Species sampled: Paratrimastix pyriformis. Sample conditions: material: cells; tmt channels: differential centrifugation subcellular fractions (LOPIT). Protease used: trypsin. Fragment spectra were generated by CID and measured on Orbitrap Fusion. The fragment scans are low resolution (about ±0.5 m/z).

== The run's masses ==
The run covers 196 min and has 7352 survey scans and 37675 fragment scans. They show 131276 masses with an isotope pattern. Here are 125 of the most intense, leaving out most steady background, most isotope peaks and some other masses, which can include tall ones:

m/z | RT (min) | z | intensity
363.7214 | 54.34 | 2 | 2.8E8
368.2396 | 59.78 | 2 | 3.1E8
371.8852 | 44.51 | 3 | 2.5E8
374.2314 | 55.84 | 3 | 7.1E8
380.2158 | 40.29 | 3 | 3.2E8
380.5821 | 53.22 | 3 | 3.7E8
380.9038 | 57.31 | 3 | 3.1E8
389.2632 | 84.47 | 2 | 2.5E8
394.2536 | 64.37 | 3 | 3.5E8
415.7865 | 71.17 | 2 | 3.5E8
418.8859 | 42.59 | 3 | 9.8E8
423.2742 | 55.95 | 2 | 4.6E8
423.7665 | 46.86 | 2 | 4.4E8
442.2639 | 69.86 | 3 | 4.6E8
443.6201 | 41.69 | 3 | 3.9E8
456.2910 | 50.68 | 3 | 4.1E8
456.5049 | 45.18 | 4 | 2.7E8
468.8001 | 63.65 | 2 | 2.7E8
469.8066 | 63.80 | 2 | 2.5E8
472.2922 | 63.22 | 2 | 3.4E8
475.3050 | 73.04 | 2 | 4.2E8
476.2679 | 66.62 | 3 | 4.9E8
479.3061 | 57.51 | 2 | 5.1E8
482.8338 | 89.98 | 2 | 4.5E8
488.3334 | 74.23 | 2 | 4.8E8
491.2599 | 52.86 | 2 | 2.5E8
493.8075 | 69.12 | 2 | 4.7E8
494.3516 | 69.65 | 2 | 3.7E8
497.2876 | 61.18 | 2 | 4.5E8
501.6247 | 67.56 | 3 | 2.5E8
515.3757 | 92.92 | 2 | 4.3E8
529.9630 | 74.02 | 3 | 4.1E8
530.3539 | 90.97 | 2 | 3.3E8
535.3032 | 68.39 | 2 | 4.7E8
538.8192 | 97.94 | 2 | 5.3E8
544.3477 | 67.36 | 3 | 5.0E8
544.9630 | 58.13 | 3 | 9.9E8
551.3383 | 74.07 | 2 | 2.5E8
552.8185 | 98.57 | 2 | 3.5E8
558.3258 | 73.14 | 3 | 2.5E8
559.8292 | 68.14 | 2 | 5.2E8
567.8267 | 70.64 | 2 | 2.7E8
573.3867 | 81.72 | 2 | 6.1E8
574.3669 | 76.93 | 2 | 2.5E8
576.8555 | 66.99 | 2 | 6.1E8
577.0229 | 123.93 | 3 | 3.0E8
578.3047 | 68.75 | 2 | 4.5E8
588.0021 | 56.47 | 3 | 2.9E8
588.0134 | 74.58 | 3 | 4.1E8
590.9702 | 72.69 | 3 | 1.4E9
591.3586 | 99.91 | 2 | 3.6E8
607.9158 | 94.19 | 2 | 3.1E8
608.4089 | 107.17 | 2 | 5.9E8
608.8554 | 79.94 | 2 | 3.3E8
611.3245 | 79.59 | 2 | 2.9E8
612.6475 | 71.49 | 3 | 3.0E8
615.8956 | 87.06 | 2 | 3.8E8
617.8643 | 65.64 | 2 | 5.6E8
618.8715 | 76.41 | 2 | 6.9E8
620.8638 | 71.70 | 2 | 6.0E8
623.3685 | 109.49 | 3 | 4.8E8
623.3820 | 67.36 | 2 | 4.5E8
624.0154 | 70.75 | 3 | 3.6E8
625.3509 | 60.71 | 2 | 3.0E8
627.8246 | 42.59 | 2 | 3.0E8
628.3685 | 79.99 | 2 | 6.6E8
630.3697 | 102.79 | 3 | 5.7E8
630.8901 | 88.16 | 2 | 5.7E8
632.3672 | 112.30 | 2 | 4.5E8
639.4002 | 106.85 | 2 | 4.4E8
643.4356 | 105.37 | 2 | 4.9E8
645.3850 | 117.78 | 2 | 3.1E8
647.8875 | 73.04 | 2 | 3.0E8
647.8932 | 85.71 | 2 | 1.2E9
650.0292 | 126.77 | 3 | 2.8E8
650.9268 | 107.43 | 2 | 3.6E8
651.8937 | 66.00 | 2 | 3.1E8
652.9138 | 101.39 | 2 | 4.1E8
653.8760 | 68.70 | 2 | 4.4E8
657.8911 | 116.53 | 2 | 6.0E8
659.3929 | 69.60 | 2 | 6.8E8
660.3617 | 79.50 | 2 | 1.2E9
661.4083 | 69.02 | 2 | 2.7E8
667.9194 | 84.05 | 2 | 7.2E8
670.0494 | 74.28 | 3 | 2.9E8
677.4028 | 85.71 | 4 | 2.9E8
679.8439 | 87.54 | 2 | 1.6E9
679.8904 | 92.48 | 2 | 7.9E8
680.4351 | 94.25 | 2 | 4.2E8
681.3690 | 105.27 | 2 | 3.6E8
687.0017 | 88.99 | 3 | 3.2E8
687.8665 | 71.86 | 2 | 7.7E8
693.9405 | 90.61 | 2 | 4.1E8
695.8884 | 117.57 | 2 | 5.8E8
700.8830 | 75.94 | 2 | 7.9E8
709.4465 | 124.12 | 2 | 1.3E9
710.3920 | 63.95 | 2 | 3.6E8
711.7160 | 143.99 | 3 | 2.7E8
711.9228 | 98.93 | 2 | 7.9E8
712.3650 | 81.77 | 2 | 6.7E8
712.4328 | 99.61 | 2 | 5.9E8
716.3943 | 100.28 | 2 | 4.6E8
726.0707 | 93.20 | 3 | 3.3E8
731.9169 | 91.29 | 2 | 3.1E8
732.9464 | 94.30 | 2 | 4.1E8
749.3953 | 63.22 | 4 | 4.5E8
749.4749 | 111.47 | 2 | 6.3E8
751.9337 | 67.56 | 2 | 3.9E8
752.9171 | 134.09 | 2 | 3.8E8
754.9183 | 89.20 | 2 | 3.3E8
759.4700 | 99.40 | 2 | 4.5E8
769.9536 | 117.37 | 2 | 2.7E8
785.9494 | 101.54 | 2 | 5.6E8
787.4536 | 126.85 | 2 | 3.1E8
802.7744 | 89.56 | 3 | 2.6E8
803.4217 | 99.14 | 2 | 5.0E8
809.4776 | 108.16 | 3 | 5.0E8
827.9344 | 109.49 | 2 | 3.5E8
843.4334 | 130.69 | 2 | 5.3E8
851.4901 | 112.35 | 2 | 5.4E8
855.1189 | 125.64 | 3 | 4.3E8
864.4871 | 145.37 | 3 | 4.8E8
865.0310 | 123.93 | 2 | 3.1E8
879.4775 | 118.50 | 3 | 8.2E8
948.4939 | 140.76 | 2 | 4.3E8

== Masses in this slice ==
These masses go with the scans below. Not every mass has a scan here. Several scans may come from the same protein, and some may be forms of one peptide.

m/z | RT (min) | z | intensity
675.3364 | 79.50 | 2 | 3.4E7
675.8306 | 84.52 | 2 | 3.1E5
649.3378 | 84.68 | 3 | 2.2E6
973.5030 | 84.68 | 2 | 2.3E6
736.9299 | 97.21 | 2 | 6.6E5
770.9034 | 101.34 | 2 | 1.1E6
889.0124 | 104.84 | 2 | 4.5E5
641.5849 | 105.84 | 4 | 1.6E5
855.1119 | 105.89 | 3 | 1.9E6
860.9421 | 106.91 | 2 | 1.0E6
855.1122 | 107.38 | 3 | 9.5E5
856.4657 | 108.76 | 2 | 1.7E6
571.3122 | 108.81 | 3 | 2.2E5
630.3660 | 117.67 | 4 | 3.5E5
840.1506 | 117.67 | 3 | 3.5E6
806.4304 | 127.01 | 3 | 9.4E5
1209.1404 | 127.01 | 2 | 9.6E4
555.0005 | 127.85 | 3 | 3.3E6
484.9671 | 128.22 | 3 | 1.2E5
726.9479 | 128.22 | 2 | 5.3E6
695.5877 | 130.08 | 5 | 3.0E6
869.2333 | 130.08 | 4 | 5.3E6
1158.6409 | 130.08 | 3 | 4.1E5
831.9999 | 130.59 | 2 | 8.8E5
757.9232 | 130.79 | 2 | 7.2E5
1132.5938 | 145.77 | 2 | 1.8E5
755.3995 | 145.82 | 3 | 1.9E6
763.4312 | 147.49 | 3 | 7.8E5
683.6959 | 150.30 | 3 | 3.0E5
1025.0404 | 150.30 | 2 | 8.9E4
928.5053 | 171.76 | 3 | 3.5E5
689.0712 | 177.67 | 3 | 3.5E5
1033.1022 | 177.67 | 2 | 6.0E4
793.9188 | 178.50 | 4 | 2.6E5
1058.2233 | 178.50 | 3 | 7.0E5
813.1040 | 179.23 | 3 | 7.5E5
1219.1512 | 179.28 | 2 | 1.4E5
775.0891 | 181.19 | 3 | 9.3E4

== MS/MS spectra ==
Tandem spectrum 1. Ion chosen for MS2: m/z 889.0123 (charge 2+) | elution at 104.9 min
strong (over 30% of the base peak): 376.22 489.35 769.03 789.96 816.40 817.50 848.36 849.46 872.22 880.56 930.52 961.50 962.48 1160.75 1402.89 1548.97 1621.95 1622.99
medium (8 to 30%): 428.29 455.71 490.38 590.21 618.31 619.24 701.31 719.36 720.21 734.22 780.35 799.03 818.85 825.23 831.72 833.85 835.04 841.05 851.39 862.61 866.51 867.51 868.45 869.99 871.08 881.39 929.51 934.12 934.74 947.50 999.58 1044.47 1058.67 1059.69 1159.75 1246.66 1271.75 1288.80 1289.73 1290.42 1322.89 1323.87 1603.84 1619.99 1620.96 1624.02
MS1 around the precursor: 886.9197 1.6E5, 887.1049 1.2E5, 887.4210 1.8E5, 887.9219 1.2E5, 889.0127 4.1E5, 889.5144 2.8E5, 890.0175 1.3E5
Ranked matches:
1. (tmt)-PQYTELPTELK(tmt) [confident, 99%]
Source protein: a variant or close relative of Hydroxylamine reductase (PAPYR_356, A0ABQ8UVG7)
Peak annotations: {"y5": 816.40, "b6": 961.50, "b5": 848.36, "y2": 489.35, "y1": 376.22, "a3": 590.21, "y6": 929.51, "b3 or y3": 618.31, "y7": 1058.67, "y7 M+1": 1059.69, "y2 M+1": 490.38, "b4 or y4": 719.36, "b4-18": 701.31}

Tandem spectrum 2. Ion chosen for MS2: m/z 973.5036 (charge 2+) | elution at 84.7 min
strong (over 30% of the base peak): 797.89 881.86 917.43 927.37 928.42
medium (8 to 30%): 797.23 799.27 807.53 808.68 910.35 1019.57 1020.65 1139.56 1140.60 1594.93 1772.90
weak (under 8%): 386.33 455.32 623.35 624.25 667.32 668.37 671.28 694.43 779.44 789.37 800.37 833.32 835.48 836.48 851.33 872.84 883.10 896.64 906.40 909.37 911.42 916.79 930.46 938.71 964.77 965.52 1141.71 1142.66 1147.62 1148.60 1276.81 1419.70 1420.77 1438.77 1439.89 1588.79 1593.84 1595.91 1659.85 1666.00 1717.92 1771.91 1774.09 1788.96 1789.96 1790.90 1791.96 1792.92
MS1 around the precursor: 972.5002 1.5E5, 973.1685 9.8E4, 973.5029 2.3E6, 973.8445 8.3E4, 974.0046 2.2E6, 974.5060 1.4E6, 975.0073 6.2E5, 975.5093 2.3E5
Ranked matches:
1. (ac)-AAPAPK(tmt)PDQGAYFADR [confident, 99%]
Source protein: Adaptor protein complex 4 (AP-4) (PAPYR_6180, A0ABQ8UIF9)
Peak annotations: {"y14^2": 881.86, "y12^2": 797.89, "y15^2": 917.43, "y8": 927.37, "b8": 1019.57, "b6": 807.53, "y10": 1139.56, "y8-17": 910.35, "b6 M+1": 808.68, "y7": 799.27, "a6": 779.44, "y8-17 M+1": 911.42, "b15": 1771.91, "y12": 1593.84, "y8-18": 909.37, "b12-18": 1420.77, "y5": 671.28, "b9": 1147.62, "y7 M+1": 800.37, "b12": 1438.77}

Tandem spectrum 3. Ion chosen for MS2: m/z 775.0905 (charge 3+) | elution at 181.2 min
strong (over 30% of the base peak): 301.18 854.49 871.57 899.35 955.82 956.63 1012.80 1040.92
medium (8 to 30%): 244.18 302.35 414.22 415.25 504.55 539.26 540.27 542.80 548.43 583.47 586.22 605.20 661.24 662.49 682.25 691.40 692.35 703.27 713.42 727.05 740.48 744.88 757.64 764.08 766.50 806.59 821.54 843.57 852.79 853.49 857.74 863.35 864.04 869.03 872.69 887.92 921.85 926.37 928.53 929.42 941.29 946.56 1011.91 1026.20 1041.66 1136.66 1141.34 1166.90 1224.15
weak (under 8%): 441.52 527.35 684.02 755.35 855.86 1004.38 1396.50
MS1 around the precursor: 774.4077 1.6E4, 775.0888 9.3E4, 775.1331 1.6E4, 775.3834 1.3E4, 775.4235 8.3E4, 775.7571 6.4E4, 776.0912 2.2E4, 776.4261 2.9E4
Ranked matches:
1. (tmt)-FNIGPIGPSAQADLDAILGPQ [confident, 99%]
Source protein: Hydroxylamine reductase (PAPYR_356, A0ABQ8UVG7)
Peak annotations: {"b17^2": 955.82, "b16^2": 899.35, "y3": 301.18, "b19^2": 1040.92, "b6": 871.57, "b15-18^2 or b6-17": 854.49, "y4": 414.22, "b6-18": 853.49, "b6 M+1": 872.69, "b10-18^2": 583.47, "b7": 928.53, "y2": 244.18, "a6": 843.57, "b5-18 or b13-18^2": 740.48, "y7": 713.42, "b15^2": 863.35, "y4 M+1": 415.25, "b17-18^2": 946.56, "y5": 527.35}

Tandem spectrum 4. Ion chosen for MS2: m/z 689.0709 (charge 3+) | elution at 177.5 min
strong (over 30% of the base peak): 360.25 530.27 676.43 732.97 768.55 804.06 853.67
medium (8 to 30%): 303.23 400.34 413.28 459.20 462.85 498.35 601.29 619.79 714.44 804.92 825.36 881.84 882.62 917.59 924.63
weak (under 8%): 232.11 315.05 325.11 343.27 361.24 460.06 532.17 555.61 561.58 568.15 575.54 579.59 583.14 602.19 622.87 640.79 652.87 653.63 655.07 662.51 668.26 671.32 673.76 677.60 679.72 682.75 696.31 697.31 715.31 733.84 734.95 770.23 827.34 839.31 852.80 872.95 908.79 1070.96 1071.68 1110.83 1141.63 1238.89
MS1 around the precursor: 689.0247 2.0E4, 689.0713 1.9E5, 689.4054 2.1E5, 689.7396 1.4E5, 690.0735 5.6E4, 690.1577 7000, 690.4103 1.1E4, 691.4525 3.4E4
Ranked matches:
1. (tmt)-GLPTVAGVADQILAAVGAGR [confident, 99%]
Source protein: a variant or close relative of Hydroxylamine reductase (PAPYR_356, A0ABQ8UVG7)
Peak annotations: {"b16^2": 853.67, "b15^2": 804.06, "b12^2": 676.43, "b6 or b14^2": 768.55, "y4": 360.25, "b13^2": 732.97, "y6": 530.27, "y8": 714.44, "y5": 459.20, "y7": 601.29, "b17^2 or y19-17^2": 881.84, "b9^2": 498.35, "b18^2": 917.59, "b8^2": 462.85, "y3": 303.23, "b7^2": 413.28, "b8": 924.63, "b2": 400.34, "b7": 825.36, "b11^2": 619.79, "y2": 232.11, "y8 M+1": 715.31, "y5 M+1": 460.06, "y12": 1141.63, "y7 M+1": 602.19, "y4 M+1": 361.24}

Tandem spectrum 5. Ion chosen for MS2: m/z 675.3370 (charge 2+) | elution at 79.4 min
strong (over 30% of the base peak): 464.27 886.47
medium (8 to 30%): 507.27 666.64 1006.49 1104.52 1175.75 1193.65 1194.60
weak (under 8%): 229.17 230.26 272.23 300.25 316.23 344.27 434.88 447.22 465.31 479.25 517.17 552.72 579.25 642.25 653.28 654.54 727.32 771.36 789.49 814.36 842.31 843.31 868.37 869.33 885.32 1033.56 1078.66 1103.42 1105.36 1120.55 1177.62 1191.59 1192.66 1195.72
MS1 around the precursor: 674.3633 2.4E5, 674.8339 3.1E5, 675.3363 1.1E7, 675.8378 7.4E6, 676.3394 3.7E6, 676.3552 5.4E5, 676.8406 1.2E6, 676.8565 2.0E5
Ranked matches:
1. (tmt)-NYYTDFAAR [confident, 99%]
Source protein: Hydroxylamine reductase (PAPYR_356, A0ABQ8UVG7)
Peak annotations: {"b5": 886.47, "y4": 464.27, "precursor-18^2": 666.64, "b7": 1104.52, "b8": 1175.75, "b2": 507.27, "y8": 1006.49, "y7": 843.31, "b1": 344.27, "b6": 1033.56, "b3-17": 653.28, "y4 M+1": 465.31, "a2": 479.25, "b4": 771.36, "y4-17": 447.22, "a3": 642.25, "b5-17": 869.33, "y2-17": 229.17, "b5-18": 868.37, "a1": 316.23, "b7 M+1": 1105.36}

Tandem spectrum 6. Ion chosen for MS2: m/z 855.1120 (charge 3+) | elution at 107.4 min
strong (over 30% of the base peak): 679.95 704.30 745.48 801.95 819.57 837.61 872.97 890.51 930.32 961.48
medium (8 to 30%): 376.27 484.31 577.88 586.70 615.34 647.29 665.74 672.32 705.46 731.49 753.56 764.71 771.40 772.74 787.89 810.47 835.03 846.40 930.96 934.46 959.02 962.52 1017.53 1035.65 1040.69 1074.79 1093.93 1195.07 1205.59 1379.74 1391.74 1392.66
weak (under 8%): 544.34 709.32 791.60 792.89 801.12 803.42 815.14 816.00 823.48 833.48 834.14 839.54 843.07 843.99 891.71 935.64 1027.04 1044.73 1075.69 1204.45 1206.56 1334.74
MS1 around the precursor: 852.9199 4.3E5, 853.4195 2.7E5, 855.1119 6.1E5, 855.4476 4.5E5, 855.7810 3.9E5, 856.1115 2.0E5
Ranked matches:
1. (tmt)-GTGVQVYTHGEMLAAN(deam)GYPVLR [confident, 98%]
Source protein: Hydroxylamine reductase (PAPYR_356, A0ABQ8UVG7)
Peak annotations: {"b13^2": 801.95, "b14^2": 837.61, "b12^2": 745.48, "b11^2": 679.95, "y6": 704.30, "y7": 819.57, "y8": 890.51, "y9": 961.48, "b16^2": 930.32, "b15^2": 872.97, "b8": 1035.65, "b7": 934.46, "y10": 1074.79, "y11": 1205.59, "y9 M+1": 962.52, "y13": 1391.74, "b6": 771.40, "b10^2": 615.34, "b18^2": 1040.69, "b17^2": 959.02, "b8-18": 1017.53, "y6 M+1": 705.46, "y4": 484.31, "y5": 647.29, "y14^2": 764.71, "b5": 672.32, "y13 M+1": 1392.66, "b21^2": 1195.07, "b9^2": 586.70, "y11 M+1": 1206.56, "y8 M+1": 891.71, "y12": 1334.74, "b4": 544.34, "b7 M+1": 935.64, "b13-18^2": 792.89, "y10 M+1": 1075.69}

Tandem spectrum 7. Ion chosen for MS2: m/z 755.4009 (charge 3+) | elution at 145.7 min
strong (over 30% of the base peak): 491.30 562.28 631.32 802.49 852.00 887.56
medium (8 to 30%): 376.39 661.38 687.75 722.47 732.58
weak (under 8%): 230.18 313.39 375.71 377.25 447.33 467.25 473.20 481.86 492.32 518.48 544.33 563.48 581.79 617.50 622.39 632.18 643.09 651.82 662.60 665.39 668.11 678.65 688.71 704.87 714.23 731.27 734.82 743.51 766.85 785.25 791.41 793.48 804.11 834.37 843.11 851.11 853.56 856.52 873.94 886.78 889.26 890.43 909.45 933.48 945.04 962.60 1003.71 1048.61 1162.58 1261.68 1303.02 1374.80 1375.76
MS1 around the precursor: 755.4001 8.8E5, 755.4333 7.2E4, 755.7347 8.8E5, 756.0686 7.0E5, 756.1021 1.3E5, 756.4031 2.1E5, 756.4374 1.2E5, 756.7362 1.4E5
Ranked matches:
1. (tmt)-TSWDDVDNVLSAAVADK(tmt) [confident, 99%]
Source protein: Beta-lactamase (PAPYR_4976, A0ABQ8UL67)
Peak annotations: {"b14^2": 852.00, "b13^2": 802.49, "b15^2": 887.56, "y2": 491.30, "y3": 562.28, "b9^2": 631.32, "y4": 661.38, "y5": 732.58, "b10^2": 687.75, "y1": 376.39, "b11-18^2": 722.47, "y3-18": 544.33, "b9": 1261.68, "b8": 1162.58, "b8^2": 581.79, "b6": 933.48, "b16^2": 945.04, "b10": 1374.80, "y2 M+1": 492.32, "y7": 890.43, "y1 M+1": 377.25, "b10 M+1": 1375.76, "b7": 1048.61, "y8": 1003.71, "b5": 834.37}

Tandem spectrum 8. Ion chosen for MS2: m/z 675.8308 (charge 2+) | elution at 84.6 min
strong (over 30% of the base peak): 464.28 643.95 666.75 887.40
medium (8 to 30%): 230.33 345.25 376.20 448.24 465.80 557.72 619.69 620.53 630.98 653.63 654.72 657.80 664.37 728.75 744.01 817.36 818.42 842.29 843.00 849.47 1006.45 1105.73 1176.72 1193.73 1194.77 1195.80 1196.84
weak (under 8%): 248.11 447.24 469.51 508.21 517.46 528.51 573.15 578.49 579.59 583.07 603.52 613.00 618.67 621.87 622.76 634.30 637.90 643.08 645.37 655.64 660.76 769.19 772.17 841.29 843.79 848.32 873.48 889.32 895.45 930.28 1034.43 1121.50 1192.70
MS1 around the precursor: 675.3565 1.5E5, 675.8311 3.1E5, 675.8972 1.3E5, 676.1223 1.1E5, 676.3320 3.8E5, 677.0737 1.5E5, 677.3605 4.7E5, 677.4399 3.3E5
Ranked matches:
1. (tmt)-N(deam)YYTDFAAR [confident, 99%]
Source protein: Hydroxylamine reductase (PAPYR_356, A0ABQ8UVG7)
Peak annotations: {"b5": 887.40, "y4": 464.28, "precursor-18^2": 666.75, "y8": 1006.45, "b1": 345.25, "b2": 508.21, "b6": 1034.43, "y4-17": 447.24}

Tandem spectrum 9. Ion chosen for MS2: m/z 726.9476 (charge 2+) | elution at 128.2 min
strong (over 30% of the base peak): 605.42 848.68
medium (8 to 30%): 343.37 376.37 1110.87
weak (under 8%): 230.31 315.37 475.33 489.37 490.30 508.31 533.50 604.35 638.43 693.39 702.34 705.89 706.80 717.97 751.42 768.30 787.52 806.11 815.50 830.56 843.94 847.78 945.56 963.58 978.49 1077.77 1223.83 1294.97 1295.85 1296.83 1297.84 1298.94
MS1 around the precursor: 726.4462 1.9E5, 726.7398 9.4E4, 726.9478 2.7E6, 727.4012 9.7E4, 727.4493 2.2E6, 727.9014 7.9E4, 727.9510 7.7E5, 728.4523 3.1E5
Ranked matches:
1. (tmt)-IFDPLYVK(tmt) [confident, 99%]
Source protein: Adaptor protein complex 4 (AP-4) (PAPYR_6180, A0ABQ8UIF9)
Peak annotations: {"b3": 605.42, "y5": 848.68, "y7": 1110.87, "y1": 376.37, "b1": 343.37, "y2": 475.33, "y3": 638.43, "y6": 963.58, "b2": 490.30, "b6": 978.49, "b7": 1077.77, "b5": 815.50, "a1": 315.37, "precursor-18^2": 717.97, "y6-18": 945.56}

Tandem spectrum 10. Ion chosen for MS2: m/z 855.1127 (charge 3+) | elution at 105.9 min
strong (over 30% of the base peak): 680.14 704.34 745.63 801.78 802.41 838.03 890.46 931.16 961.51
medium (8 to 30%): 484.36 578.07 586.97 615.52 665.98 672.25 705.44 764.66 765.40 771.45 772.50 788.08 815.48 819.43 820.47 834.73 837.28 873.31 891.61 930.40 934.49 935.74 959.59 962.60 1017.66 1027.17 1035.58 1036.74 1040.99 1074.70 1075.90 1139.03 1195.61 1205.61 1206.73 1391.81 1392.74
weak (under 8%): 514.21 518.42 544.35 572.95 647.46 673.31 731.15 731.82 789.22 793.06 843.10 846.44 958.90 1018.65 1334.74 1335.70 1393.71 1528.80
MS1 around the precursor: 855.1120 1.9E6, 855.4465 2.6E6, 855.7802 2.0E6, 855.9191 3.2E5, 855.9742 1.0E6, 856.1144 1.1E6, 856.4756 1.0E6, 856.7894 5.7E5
The same precursor as scan 6, but 2 min earlier. Recurring here: that scan's y6, y7, y8, y9, y10, y11, y12 and y13.
Ranked matches:
1. (tmt)-GTGVQVYTHGEMLAAN(deam)GYPVLR [confident, 98%]
Source protein: Hydroxylamine reductase (PAPYR_356, A0ABQ8UVG7)
Peak annotations: {"b11^2": 680.14, "b12^2": 745.63, "y6": 704.34, "y9": 961.51, "y8": 890.46, "b13^2": 801.78, "b18^2": 1040.99, "b16^2": 930.40, "b10^2": 615.52, "y9 M+1": 962.60, "b8": 1035.58, "y6 M+1": 705.44, "y13": 1391.81, "y10": 1074.70, "b14^2": 837.28, "y8 M+1": 891.61, "b6": 771.45, "b7": 934.49, "y11": 1205.61, "y7": 819.43, "b15^2 or y8-17": 873.31, "b8 M+1": 1036.74, "y4": 484.36, "y13 M+1": 1392.74, "b5": 672.25, "y10 M+1": 1075.90, "b9^2": 586.97, "y11 M+1": 1206.73, "y7 M+1": 820.47, "b6 M+1": 772.50, "y21^2 or b20^2": 1139.03, "y15^2": 815.48, "y12": 1334.74, "b5 M+1": 673.31, "y12 M+1": 1335.70, "b13-18^2": 793.06, "b8^2": 518.42, "b4": 544.35, "b17^2": 958.90, "y5": 647.46, "y14": 1528.80}

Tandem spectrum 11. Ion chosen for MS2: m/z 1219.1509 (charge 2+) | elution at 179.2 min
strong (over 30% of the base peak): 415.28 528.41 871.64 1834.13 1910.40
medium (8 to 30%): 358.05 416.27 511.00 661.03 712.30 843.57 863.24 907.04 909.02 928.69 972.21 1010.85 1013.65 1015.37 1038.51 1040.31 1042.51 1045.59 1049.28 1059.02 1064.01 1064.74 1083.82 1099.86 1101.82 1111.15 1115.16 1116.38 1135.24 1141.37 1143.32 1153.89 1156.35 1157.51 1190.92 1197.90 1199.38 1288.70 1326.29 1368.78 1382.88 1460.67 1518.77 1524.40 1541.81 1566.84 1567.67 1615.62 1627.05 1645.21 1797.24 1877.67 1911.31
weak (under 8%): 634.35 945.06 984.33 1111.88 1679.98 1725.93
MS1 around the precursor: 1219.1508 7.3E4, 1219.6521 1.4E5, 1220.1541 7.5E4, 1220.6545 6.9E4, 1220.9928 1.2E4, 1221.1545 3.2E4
Against scan 3, the neutral mass is about 114.04 Da heavier. Shared peaks include scan 3's b6 and b7. Moved by the same mass: that scan's y3 to 415.28 (y4 here), y4 to 528.41 (y5 here).
Ranked matches:
1. (tmt)-FNIGPIGPSAQADLDAILGPQN [confident, 99%]
Source protein: Hydroxylamine reductase (PAPYR_356, A0ABQ8UVG7)
Peak annotations: {"b6": 871.64, "y5": 528.41, "y4": 415.28, "y19": 1834.13, "y16": 1566.84, "a6": 843.57, "b7": 928.69, "b12": 1382.88, "y16 M+1": 1567.67, "y4 M+1": 416.27, "b15": 1725.93, "y17": 1679.98}

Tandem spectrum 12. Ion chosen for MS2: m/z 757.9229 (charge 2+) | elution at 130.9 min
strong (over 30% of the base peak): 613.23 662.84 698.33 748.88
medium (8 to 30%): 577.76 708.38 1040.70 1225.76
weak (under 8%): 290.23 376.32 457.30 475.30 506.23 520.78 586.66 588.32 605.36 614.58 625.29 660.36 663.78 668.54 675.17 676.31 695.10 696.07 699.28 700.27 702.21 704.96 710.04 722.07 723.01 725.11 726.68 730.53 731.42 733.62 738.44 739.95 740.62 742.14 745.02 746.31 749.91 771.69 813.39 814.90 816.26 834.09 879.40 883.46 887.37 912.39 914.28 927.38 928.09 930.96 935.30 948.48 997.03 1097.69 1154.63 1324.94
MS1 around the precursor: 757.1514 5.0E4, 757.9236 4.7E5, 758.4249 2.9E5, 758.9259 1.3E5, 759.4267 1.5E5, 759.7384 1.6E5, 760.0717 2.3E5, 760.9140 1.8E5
Ranked matches:
1. (tmt)-GAGGDLLNIGGAVAT [confident, 99%]
Source protein: Adaptor protein complex 4 (AP-4) (PAPYR_6180, A0ABQ8UIF9)
Peak annotations: {"precursor-18^2": 748.88, "b9": 1040.70, "b12": 1225.76, "b7": 813.39, "b8": 927.38, "y8": 702.21, "y6": 475.30, "y6-18": 457.30, "y7": 588.32, "b11": 1154.63}

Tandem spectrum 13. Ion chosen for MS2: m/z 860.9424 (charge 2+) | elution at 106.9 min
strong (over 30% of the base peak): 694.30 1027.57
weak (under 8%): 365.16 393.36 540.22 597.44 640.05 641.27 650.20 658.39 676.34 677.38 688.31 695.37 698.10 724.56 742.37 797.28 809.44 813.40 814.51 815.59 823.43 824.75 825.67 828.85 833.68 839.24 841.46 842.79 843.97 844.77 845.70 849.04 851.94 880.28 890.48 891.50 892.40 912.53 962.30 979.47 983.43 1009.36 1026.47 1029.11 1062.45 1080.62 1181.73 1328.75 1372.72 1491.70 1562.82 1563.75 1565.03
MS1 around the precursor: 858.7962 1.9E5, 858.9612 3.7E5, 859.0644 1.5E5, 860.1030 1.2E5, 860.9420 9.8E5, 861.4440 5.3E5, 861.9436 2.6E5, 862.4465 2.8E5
Ranked matches:
1. (tmt)-YFTTVADPTFSSR [confident, 99%]
Source protein: Beta-lactamase (PAPYR_4976, A0ABQ8UL67)
Peak annotations: {"y6": 694.30, "b7": 1027.57, "b5": 841.46, "y6 M+1": 695.37, "y12": 1328.75, "precursor-18^2": 851.94, "b4": 742.37, "y11": 1181.73, "b1": 393.36, "b2": 540.22, "b3": 641.27, "b6": 912.53, "y6-18": 676.34, "b5-18": 823.43, "y7": 809.44, "y10": 1080.62, "b7-18": 1009.36}

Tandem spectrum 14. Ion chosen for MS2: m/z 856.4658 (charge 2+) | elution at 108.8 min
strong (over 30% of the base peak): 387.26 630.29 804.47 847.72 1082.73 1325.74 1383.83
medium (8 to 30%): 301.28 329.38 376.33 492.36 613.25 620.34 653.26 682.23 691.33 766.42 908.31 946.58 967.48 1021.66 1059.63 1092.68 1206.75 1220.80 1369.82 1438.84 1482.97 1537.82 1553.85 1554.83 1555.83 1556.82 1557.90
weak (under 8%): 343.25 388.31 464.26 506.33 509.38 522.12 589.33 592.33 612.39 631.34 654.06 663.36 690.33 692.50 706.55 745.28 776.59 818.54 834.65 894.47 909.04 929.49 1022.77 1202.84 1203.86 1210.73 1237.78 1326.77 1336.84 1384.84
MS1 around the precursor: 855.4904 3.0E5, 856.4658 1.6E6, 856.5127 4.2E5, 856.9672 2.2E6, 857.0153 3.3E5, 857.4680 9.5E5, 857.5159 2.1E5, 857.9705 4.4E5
Ranked matches:
1. (tmt)-VYQAIYDQDLVR [confident, 99%]
Source protein: Beta-lactamase (PAPYR_4976, A0ABQ8UL67)
Peak annotations: {"b7": 1082.73, "y5": 630.29, "y11": 1383.83, "b9": 1325.74, "precursor-18^2": 847.72, "b5": 804.47, "y3": 387.26, "b4": 691.33, "y9": 1092.68, "b3": 620.34, "y8": 1021.66, "b1": 329.38, "y7": 908.31, "b2": 492.36, "b6": 967.48, "y10": 1220.80, "b11": 1537.82, "a1": 301.28, "b10": 1438.84, "y5-17": 613.25, "y6": 745.28, "y5-18": 612.39, "b9 M+1": 1326.77, "y11 M+1": 1384.84, "a4": 663.36, "a5": 776.59, "a3": 592.33, "y5 M+1": 631.34, "y10-18": 1202.84, "y8 M+1": 1022.77, "b8": 1210.73, "a2": 464.26, "y3 M+1": 388.31}

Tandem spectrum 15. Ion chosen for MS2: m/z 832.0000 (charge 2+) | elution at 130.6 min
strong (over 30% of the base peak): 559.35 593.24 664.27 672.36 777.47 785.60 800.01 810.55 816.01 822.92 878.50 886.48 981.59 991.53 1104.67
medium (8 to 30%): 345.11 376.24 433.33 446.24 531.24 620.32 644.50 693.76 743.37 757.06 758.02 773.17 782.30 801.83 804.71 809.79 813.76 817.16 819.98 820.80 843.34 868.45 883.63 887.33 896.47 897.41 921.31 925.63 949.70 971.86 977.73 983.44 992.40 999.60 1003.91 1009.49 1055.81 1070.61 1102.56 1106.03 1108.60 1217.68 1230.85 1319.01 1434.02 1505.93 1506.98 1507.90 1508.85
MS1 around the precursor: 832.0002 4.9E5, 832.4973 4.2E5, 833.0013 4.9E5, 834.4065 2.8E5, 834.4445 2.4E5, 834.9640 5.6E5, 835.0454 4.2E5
Ranked matches:
1. (tmt)-DTLLLTLAC(cam)GK(tmt) [possible, 60%]
2. (tmt)-DTLILTLAC(cam)GK(tmt) [unlikely, 35%]
Source protein: Hydroxylamine reductase (PAPYR_356, A0ABQ8UVG7)
Peak annotations, assuming the first: {"y6": 878.50, "b4": 672.36, "y4": 664.27, "y7": 991.53, "y5": 777.47, "precursor-18^2": 822.92, "y3": 593.24, "b3": 559.35, "y8": 1104.67, "b7-18": 981.59, "b6": 886.48, "y2": 433.33, "b6-18": 868.45, "b8": 1070.61, "b1": 345.11, "y1": 376.24, "b7": 999.60, "b2": 446.24, "y9": 1217.68, "b6 M+1": 887.33, "a3": 531.24, "y7 M+1": 992.40}

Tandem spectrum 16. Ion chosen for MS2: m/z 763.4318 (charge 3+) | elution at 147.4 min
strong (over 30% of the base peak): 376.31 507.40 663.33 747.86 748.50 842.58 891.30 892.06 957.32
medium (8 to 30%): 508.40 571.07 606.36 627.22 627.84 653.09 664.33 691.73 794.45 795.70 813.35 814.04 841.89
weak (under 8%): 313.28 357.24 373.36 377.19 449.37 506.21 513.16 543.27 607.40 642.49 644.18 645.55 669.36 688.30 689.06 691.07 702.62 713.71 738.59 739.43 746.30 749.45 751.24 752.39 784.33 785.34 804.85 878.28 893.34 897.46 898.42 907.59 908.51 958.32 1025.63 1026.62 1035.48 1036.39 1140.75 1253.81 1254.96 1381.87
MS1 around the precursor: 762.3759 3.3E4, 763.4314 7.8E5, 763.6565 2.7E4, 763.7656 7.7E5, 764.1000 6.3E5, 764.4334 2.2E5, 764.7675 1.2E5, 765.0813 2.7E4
Ranked matches:
1. (tmt)-SPEVAALQDIQIMGVMK(tmt) [confident, 99%]
Source protein: Hydroxylamine reductase (PAPYR_356, A0ABQ8UVG7)
Peak annotations: {"y2": 507.40, "b12^2": 747.86, "y4": 663.33, "b16^2": 957.32, "b15^2": 891.30, "y1": 376.31, "b14^2": 841.89, "y5": 794.45, "y4 M+1": 664.33, "b13^2": 813.35, "b10^2": 627.22, "y2 M+1": 508.40, "y3": 606.36, "b9^2": 571.07, "b11^2": 691.73, "b7": 897.46, "b6": 784.33, "y1 M+1": 377.19, "y6": 907.59, "b10": 1253.81, "y3 M+1": 607.40, "b9": 1140.75, "b4": 642.49, "y7": 1035.48, "b11": 1381.87, "y7 M+1": 1036.39, "b7 M+1": 898.42, "b6 M+1": 785.34, "b8": 1025.63, "b3": 543.27}

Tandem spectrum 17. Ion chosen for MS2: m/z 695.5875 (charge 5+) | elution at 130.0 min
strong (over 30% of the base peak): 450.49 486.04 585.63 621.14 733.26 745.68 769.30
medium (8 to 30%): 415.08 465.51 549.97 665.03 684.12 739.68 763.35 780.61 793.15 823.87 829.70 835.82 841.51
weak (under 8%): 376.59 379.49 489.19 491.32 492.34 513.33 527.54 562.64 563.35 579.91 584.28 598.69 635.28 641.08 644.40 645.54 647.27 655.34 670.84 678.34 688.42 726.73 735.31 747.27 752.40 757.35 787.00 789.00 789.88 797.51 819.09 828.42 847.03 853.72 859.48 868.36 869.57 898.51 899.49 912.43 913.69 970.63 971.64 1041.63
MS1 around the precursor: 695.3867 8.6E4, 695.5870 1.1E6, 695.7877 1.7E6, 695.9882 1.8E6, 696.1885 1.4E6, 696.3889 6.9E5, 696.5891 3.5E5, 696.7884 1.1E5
Ranked matches:
1. (tmt)-FAPVIAAAQAAPGWVGTTAAPTAAGQAAAAAHK(tmt) [confident, 99%]
Source protein: a variant or close relative of Hydroxylamine reductase (PAPYR_356, A0ABQ8UVG7)
Peak annotations: {"b10^2": 585.63, "y23^3": 769.30, "y22^3": 745.68, "b11^2": 621.14, "y14^2": 733.26, "b8^2": 486.04, "b7^2": 450.49, "b6^2": 415.08, "y25^3": 835.82, "y24^3": 793.15, "b9^2": 549.97, "b5": 757.35, "b4": 644.40, "y16^2": 819.09, "y4": 655.34, "y2": 513.33, "y6": 797.51, "y3": 584.28, "b8": 970.63, "b4 M+1": 645.54, "b6": 828.42, "b8 M+1": 971.64}

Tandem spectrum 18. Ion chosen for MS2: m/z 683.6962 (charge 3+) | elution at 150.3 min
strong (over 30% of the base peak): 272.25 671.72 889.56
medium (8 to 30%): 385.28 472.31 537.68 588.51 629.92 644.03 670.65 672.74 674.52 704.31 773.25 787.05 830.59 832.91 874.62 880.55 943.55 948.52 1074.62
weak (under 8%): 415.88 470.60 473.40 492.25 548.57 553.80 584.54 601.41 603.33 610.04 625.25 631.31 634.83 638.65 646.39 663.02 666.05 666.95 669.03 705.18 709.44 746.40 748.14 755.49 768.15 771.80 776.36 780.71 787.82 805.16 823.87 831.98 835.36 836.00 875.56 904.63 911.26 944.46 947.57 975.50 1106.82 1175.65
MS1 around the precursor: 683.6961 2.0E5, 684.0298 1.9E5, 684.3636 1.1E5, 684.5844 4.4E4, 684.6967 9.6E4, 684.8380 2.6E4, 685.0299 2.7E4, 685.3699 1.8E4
Ranked matches:
1. (tmt)-DFPGAILMTTN(deam)C(cam)IIPR [confident, 98%]
Source protein: Hydroxylamine reductase (PAPYR_356, A0ABQ8UVG7)
Peak annotations: {"b14^2": 889.56, "y2": 272.25, "b6": 830.59, "y3": 385.28, "b13^2": 832.91, "b10-18^2": 629.92, "b7^2": 472.31, "b9^2": 588.51, "b14-18^2": 880.55, "b8": 1074.62, "y7": 874.62, "b7": 943.55, "b8^2": 537.68, "b12^2": 776.36, "b9": 1175.65, "y8": 975.50, "y9^2": 553.80, "b7 M+1": 944.46, "b4": 646.39, "b2": 492.25, "y6-18": 755.49, "y7 M+1": 875.56}

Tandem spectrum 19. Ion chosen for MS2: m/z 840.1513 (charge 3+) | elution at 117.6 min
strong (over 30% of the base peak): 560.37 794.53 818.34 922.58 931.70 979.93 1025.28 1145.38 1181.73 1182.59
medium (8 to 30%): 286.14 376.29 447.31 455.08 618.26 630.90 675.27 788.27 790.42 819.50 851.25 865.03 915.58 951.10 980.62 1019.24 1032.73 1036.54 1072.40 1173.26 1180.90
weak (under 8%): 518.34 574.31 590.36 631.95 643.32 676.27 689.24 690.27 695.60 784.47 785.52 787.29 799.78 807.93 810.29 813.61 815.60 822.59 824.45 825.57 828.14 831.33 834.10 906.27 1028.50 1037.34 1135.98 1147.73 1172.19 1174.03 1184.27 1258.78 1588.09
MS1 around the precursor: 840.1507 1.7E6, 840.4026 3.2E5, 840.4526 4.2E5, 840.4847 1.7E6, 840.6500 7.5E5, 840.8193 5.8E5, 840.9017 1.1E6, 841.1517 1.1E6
Ranked matches:
1. (tmt)-PQYAELPTELK(tmt)DDIAK(tmt) [confident, 99%]
Source protein: Hydroxylamine reductase (PAPYR_356, A0ABQ8UVG7)
Peak annotations: {"b13^2": 979.93, "b12^2": 922.58, "b5": 818.34, "y3": 560.37, "y10^2": 794.53, "y4": 675.27, "y7^2": 630.90, "y13^2": 951.10, "b15^2": 1072.40, "y14^2": 1032.73, "y11^2": 851.25, "y5": 790.42, "b5 M+1": 819.50, "y1": 376.29, "y2": 447.31, "b11^2": 865.03, "b3": 618.26, "b14^2": 1036.54, "y12^2": 915.58, "b4": 689.24, "y6": 1147.73, "y8^2": 695.60, "b7": 1028.50, "y10-18^2": 785.52, "a3": 590.36, "y6^2": 574.31, "y4 M+1": 676.27, "precursor-18^3": 834.10}

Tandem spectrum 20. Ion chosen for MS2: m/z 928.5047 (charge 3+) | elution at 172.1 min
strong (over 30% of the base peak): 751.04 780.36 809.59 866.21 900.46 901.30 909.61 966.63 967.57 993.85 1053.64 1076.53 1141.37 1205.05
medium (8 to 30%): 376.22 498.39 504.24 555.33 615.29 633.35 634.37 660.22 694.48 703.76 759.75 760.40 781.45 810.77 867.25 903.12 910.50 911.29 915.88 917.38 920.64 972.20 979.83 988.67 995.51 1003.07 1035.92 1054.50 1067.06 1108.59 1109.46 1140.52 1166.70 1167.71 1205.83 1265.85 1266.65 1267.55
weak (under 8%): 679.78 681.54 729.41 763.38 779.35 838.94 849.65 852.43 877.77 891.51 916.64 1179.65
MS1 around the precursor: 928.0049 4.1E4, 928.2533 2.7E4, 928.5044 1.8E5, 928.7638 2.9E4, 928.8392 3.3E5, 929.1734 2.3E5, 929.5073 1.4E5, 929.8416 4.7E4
Ranked matches:
1. (tmt)-AHC(cam)GPNELPLSIVLSWFEQK(tmt) [confident, 99%]
Source protein: Hydroxylamine reductase (PAPYR_356, A0ABQ8UVG7)
Peak annotations: {"b13^2": 809.59, "b14^2 or b6": 866.21, "b12-18^2": 751.04, "b17^2": 1076.53, "b15^2": 909.61, "y4": 780.36, "y6": 1053.64, "b15-18^2": 900.46, "b19^2": 1205.05, "y5": 966.63, "y3": 633.35, "b11-18^2": 694.48, "y6 M+1": 1054.50, "y7": 1166.70, "y4 M+1": 781.45, "b18^2": 1140.52, "y2": 504.24, "y1": 376.22, "y8": 1265.85, "b8": 1108.59, "b7": 995.51, "b11^2": 703.76, "y7 M+1": 1167.71, "y8 M+1": 1266.65, "b17-18^2": 1067.06, "y3 M+1": 634.37, "y3-18": 615.29, "b7^2": 498.39, "b12^2": 759.75, "b10^2": 660.22, "b8 M+1": 1109.46, "y4-17": 763.38, "y12^2": 838.94}

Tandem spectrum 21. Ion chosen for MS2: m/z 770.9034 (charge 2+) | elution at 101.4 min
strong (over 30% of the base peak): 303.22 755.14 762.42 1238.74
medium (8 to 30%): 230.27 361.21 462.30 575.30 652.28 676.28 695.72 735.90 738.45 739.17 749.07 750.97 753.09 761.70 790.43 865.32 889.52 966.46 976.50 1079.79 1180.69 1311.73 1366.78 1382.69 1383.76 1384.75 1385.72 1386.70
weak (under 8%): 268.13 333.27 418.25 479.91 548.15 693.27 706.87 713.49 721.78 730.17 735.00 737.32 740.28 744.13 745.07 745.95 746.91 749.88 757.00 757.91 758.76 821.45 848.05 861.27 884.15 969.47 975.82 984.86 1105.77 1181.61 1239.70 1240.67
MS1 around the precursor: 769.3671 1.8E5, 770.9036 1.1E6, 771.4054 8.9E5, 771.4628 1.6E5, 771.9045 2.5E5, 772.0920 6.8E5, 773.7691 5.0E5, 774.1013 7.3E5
Ranked matches:
1. (tmt)-MTLTNVSFDGAR [confident, 99%]
Source protein: Hydroxylamine reductase (PAPYR_356, A0ABQ8UVG7)
Peak annotations: {"b9": 1238.74, "y3": 303.22, "y11": 1180.69, "precursor-18^2": 761.70, "b6": 889.52, "b5": 790.43, "y9": 966.46, "b1": 361.21, "b7": 976.50, "b2": 462.30, "y6": 652.28, "b4": 676.28, "y8": 865.32, "b3": 575.30, "b11": 1366.78, "a1": 333.27, "b9 M+1": 1239.70, "y11 M+1": 1181.61, "y4": 418.25, "y5-17": 548.15}

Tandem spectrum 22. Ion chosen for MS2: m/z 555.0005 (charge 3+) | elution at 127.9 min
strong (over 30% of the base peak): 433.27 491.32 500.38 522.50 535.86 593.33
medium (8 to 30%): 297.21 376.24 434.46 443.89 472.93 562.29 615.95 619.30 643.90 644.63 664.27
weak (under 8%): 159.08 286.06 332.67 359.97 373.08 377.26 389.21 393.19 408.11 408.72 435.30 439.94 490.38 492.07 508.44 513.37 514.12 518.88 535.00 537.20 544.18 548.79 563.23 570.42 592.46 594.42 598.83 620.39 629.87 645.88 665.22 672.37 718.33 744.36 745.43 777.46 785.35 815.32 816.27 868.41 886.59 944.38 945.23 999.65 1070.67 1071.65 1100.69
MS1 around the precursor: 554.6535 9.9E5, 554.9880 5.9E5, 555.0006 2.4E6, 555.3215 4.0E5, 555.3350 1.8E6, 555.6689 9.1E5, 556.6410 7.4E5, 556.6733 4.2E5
Ranked matches:
1. (tmt)-DTLLLTLAC(cam)GK(tmt) [possible, 60%]
2. (tmt)-DTLILTLAC(cam)GK(tmt) [unlikely, 35%]
Source protein: Hydroxylamine reductase (PAPYR_356, A0ABQ8UVG7)
Peak annotations, assuming the first: {"b8^2": 535.86, "b7-18^2": 491.32, "y3": 593.33, "y2": 433.27, "b7^2": 500.38, "y1": 376.24, "y4": 664.27, "b9^2": 615.95, "y3^2": 297.21, "y2 M+1": 434.46, "b6^2": 443.89, "b10^2": 644.63, "b6": 886.59, "y1 M+1": 377.26, "b8": 1070.67, "y4^2": 332.67, "b4": 672.37, "y5^2": 389.21, "y3 M+1": 594.42, "b7": 999.65, "y4 M+1": 665.22, "y6^2": 439.94, "b8 M+1": 1071.65, "b5^2": 393.19, "y5": 777.46}

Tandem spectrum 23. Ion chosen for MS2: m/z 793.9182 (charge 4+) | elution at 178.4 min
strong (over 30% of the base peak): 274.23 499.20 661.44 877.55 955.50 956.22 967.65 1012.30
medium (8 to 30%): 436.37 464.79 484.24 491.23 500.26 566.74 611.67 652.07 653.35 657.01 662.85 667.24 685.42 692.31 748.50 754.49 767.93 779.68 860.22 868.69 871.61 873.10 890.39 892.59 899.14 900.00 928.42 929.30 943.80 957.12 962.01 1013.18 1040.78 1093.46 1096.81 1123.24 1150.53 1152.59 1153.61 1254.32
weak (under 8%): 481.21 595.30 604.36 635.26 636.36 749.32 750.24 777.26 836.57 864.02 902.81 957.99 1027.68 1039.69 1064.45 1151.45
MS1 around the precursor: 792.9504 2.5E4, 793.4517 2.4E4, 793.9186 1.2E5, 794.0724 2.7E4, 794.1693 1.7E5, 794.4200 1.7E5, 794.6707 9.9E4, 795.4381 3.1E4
Relative to scan 11, the neutral mass is about 735.36 Da heavier. Recurring here: that scan's b6 and b7. Shifted by that mass: that scan's y4 to 1150.53 (y13 here).
Ranked matches:
1. (tmt)-FNIGPIGPSAQADLDAILGPQNSPAPGAPAS [probable, 90%]
Source protein: Hydroxylamine reductase (PAPYR_356, A0ABQ8UVG7)
Peak annotations: {"b18^2": 1012.30, "y6": 499.20, "b17^2": 955.50, "y3": 274.23, "b4": 661.44, "y9": 754.49, "b19^2": 1040.78, "b16^2": 899.14, "b6": 871.61, "b2": 491.23, "y8": 667.24, "b7": 928.42, "y6 M+1": 500.26, "y13": 1150.53, "y12": 1093.46, "y6-18": 481.21, "y13 M+1": 1151.45, "b3": 604.36}

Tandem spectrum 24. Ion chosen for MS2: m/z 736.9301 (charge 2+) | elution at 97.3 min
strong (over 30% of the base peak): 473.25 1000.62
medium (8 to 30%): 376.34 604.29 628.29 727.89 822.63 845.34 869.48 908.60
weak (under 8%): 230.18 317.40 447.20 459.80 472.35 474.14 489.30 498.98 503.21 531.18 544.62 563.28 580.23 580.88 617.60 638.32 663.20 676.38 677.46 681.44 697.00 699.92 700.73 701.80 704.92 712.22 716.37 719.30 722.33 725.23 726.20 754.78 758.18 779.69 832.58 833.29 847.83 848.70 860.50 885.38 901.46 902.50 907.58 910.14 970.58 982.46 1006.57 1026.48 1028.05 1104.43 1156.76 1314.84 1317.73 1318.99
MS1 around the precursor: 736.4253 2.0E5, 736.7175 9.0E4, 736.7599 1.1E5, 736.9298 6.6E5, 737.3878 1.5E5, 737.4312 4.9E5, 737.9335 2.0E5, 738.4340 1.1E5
Ranked matches:
1. (tmt)-SWTPAIDPK(tmt) [confident, 99%]
Source protein: a variant or close relative of Hydroxylamine reductase (PAPYR_356, A0ABQ8UVG7)
Peak annotations: {"b7": 1000.62, "y2": 473.25, "b3": 604.29, "y6": 869.48, "y1": 376.34, "precursor-18^2": 727.89, "y2 M+1": 474.14, "b6": 885.38, "b2": 503.21, "y7": 970.58, "b7-18": 982.46, "y8": 1156.76}

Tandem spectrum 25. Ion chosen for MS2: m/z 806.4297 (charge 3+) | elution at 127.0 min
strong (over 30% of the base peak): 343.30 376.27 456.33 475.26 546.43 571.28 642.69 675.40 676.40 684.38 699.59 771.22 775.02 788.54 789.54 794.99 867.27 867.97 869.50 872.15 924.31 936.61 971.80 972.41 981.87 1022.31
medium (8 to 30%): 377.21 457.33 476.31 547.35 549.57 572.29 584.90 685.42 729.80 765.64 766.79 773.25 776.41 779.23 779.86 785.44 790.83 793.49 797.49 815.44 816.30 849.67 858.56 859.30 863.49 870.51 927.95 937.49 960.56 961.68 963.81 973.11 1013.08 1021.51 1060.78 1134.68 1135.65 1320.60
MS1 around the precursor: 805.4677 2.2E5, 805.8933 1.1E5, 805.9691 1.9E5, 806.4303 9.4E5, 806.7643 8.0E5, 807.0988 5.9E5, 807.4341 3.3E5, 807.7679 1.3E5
Ranked matches:
1. (tmt)-LLDLGQC(triox)NDAHTAIEAVK(tmt) [probable, 90%]
Source protein: Hydroxylamine reductase (PAPYR_356, A0ABQ8UVG7)
Peak annotations: {"y4": 675.40, "b4": 684.38, "y1": 376.27, "b14^2": 872.15, "y12^2": 775.02, "y3": 546.43, "y2": 475.26, "y5": 788.54, "b2": 456.33, "y16^2": 981.87, "b6": 869.50, "b3": 571.28, "b16^2": 972.41, "b15^2": 936.61, "y10^2": 642.69, "y15^2": 924.31, "y4 M+1": 676.40, "y11^2": 699.59, "b1": 343.30, "y14^2": 867.27, "y5 M+1": 789.54, "b17^2": 1021.51, "b4 M+1": 685.42, "b13^2": 815.44, "b15-17^2 or b15-18^2": 927.95, "b6 M+1": 870.51, "b11^2": 729.80, "y8^2": 549.57, "b3 M+1": 572.29, "y1 M+1": 377.21, "y9^2": 584.90, "y2 M+1": 476.31, "b8": 1134.68, "b12^2": 779.86, "y3 M+1": 547.35, "y7": 960.56, "y14-18^2": 858.56, "b10": 1320.60, "b8 M+1": 1135.65}

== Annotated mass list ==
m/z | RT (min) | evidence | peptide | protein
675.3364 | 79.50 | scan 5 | (tmt)-NYYTDFAAR | Hydroxylamine reductase (A0ABQ8UVG7)
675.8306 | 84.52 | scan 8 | (tmt)-N(deam)YYTDFAAR | Hydroxylamine reductase (A0ABQ8UVG7)
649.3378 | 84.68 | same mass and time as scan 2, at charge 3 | (ac)-AAPAPK(tmt)PDQGAYFADR | Adaptor protein complex 4 (AP-4) (A0ABQ8UIF9)
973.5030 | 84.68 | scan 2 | (ac)-AAPAPK(tmt)PDQGAYFADR | Adaptor protein complex 4 (AP-4) (A0ABQ8UIF9)
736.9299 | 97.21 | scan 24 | (tmt)-SWTPAIDPK(tmt) | a variant or close relative of Hydroxylamine reductase (A0ABQ8UVG7)
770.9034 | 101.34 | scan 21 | (tmt)-MTLTNVSFDGAR | Hydroxylamine reductase (A0ABQ8UVG7)
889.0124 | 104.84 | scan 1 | (tmt)-PQYTELPTELK(tmt) | a variant or close relative of Hydroxylamine reductase (A0ABQ8UVG7)
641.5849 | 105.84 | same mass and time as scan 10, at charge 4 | (tmt)-GTGVQVYTHGEMLAAN(deam)GYPVLR | Hydroxylamine reductase (A0ABQ8UVG7)
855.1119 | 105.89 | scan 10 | (tmt)-GTGVQVYTHGEMLAAN(deam)GYPVLR | Hydroxylamine reductase (A0ABQ8UVG7)
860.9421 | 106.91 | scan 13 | (tmt)-YFTTVADPTFSSR | Beta-lactamase (A0ABQ8UL67)
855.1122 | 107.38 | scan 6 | (tmt)-GTGVQVYTHGEMLAAN(deam)GYPVLR | Hydroxylamine reductase (A0ABQ8UVG7)
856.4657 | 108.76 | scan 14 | (tmt)-VYQAIYDQDLVR | Beta-lactamase (A0ABQ8UL67)
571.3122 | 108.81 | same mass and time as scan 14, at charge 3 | (tmt)-VYQAIYDQDLVR | Beta-lactamase (A0ABQ8UL67)
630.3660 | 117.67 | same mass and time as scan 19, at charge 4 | (tmt)-PQYAELPTELK(tmt)DDIAK(tmt) | Hydroxylamine reductase (A0ABQ8UVG7)
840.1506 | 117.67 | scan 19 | (tmt)-PQYAELPTELK(tmt)DDIAK(tmt) | Hydroxylamine reductase (A0ABQ8UVG7)
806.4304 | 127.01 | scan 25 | (tmt)-LLDLGQC(triox)NDAHTAIEAVK(tmt) | Hydroxylamine reductase (A0ABQ8UVG7)
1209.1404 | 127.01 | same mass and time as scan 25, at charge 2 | (tmt)-LLDLGQC(triox)NDAHTAIEAVK(tmt) | Hydroxylamine reductase (A0ABQ8UVG7)
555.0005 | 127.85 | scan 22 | (tmt)-DTLLLTLAC(cam)GK(tmt) (I or L uncertain) | Hydroxylamine reductase (A0ABQ8UVG7)
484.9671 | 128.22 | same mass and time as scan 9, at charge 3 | (tmt)-IFDPLYVK(tmt) | Adaptor protein complex 4 (AP-4) (A0ABQ8UIF9)
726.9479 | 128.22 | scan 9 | (tmt)-IFDPLYVK(tmt) | Adaptor protein complex 4 (AP-4) (A0ABQ8UIF9)
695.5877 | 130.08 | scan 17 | (tmt)-FAPVIAAAQAAPGWVGTTAAPTAAGQAAAAAHK(tmt) | a variant or close relative of Hydroxylamine reductase (A0ABQ8UVG7)
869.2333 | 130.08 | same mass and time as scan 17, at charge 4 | (tmt)-FAPVIAAAQAAPGWVGTTAAPTAAGQAAAAAHK(tmt) | a variant or close relative of Hydroxylamine reductase (A0ABQ8UVG7)
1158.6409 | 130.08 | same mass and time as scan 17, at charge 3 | (tmt)-FAPVIAAAQAAPGWVGTTAAPTAAGQAAAAAHK(tmt) | a variant or close relative of Hydroxylamine reductase (A0ABQ8UVG7)
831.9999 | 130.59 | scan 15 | (tmt)-DTLLLTLAC(cam)GK(tmt) (I or L uncertain) | Hydroxylamine reductase (A0ABQ8UVG7)
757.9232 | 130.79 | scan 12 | (tmt)-GAGGDLLNIGGAVAT | Adaptor protein complex 4 (AP-4) (A0ABQ8UIF9)
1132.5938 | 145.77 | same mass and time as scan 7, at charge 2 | (tmt)-TSWDDVDNVLSAAVADK(tmt) | Beta-lactamase (A0ABQ8UL67)
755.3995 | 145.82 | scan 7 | (tmt)-TSWDDVDNVLSAAVADK(tmt) | Beta-lactamase (A0ABQ8UL67)
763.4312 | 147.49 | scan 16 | (tmt)-SPEVAALQDIQIMGVMK(tmt) | Hydroxylamine reductase (A0ABQ8UVG7)
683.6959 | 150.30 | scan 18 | (tmt)-DFPGAILMTTN(deam)C(cam)IIPR | Hydroxylamine reductase (A0ABQ8UVG7)
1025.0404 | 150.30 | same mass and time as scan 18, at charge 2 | (tmt)-DFPGAILMTTN(deam)C(cam)IIPR | Hydroxylamine reductase (A0ABQ8UVG7)
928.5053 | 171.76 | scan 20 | (tmt)-AHC(cam)GPNELPLSIVLSWFEQK(tmt) | Hydroxylamine reductase (A0ABQ8UVG7)
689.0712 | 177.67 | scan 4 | (tmt)-GLPTVAGVADQILAAVGAGR | a variant or close relative of Hydroxylamine reductase (A0ABQ8UVG7)
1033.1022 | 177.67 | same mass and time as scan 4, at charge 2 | (tmt)-GLPTVAGVADQILAAVGAGR | a variant or close relative of Hydroxylamine reductase (A0ABQ8UVG7)
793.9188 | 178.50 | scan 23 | (tmt)-FNIGPIGPSAQADLDAILGPQNSPAPGAPAS | Hydroxylamine reductase (A0ABQ8UVG7)
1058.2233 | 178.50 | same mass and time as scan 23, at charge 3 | (tmt)-FNIGPIGPSAQADLDAILGPQNSPAPGAPAS | Hydroxylamine reductase (A0ABQ8UVG7)
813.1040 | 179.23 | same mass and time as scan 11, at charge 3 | (tmt)-FNIGPIGPSAQADLDAILGPQN | Hydroxylamine reductase (A0ABQ8UVG7)
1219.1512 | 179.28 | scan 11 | (tmt)-FNIGPIGPSAQADLDAILGPQN | Hydroxylamine reductase (A0ABQ8UVG7)
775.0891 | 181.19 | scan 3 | (tmt)-FNIGPIGPSAQADLDAILGPQ | Hydroxylamine reductase (A0ABQ8UVG7)

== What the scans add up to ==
- Scans 1, 3, 4, 5, 6, 8, 10, 11, 15, 16, 17, 18, 19, 20, 21, 22, 23, 24 and 25: 16 peptides of Hydroxylamine reductase (PAPYR_356, A0ABQ8UVG7) or of its close relatives.
- Scans 2, 9 and 12: 3 peptides of Adaptor protein complex 4 (AP-4) (PAPYR_6180, A0ABQ8UIF9). These scans cover residues 2-17, 333-340 and 648-662 of its 799 residues.
- Scans 7, 13 and 14: 3 peptides of Beta-lactamase (PAPYR_4976, A0ABQ8UL67). These scans cover residues 20-36, 175-186 and 349-361 of its 411 residues.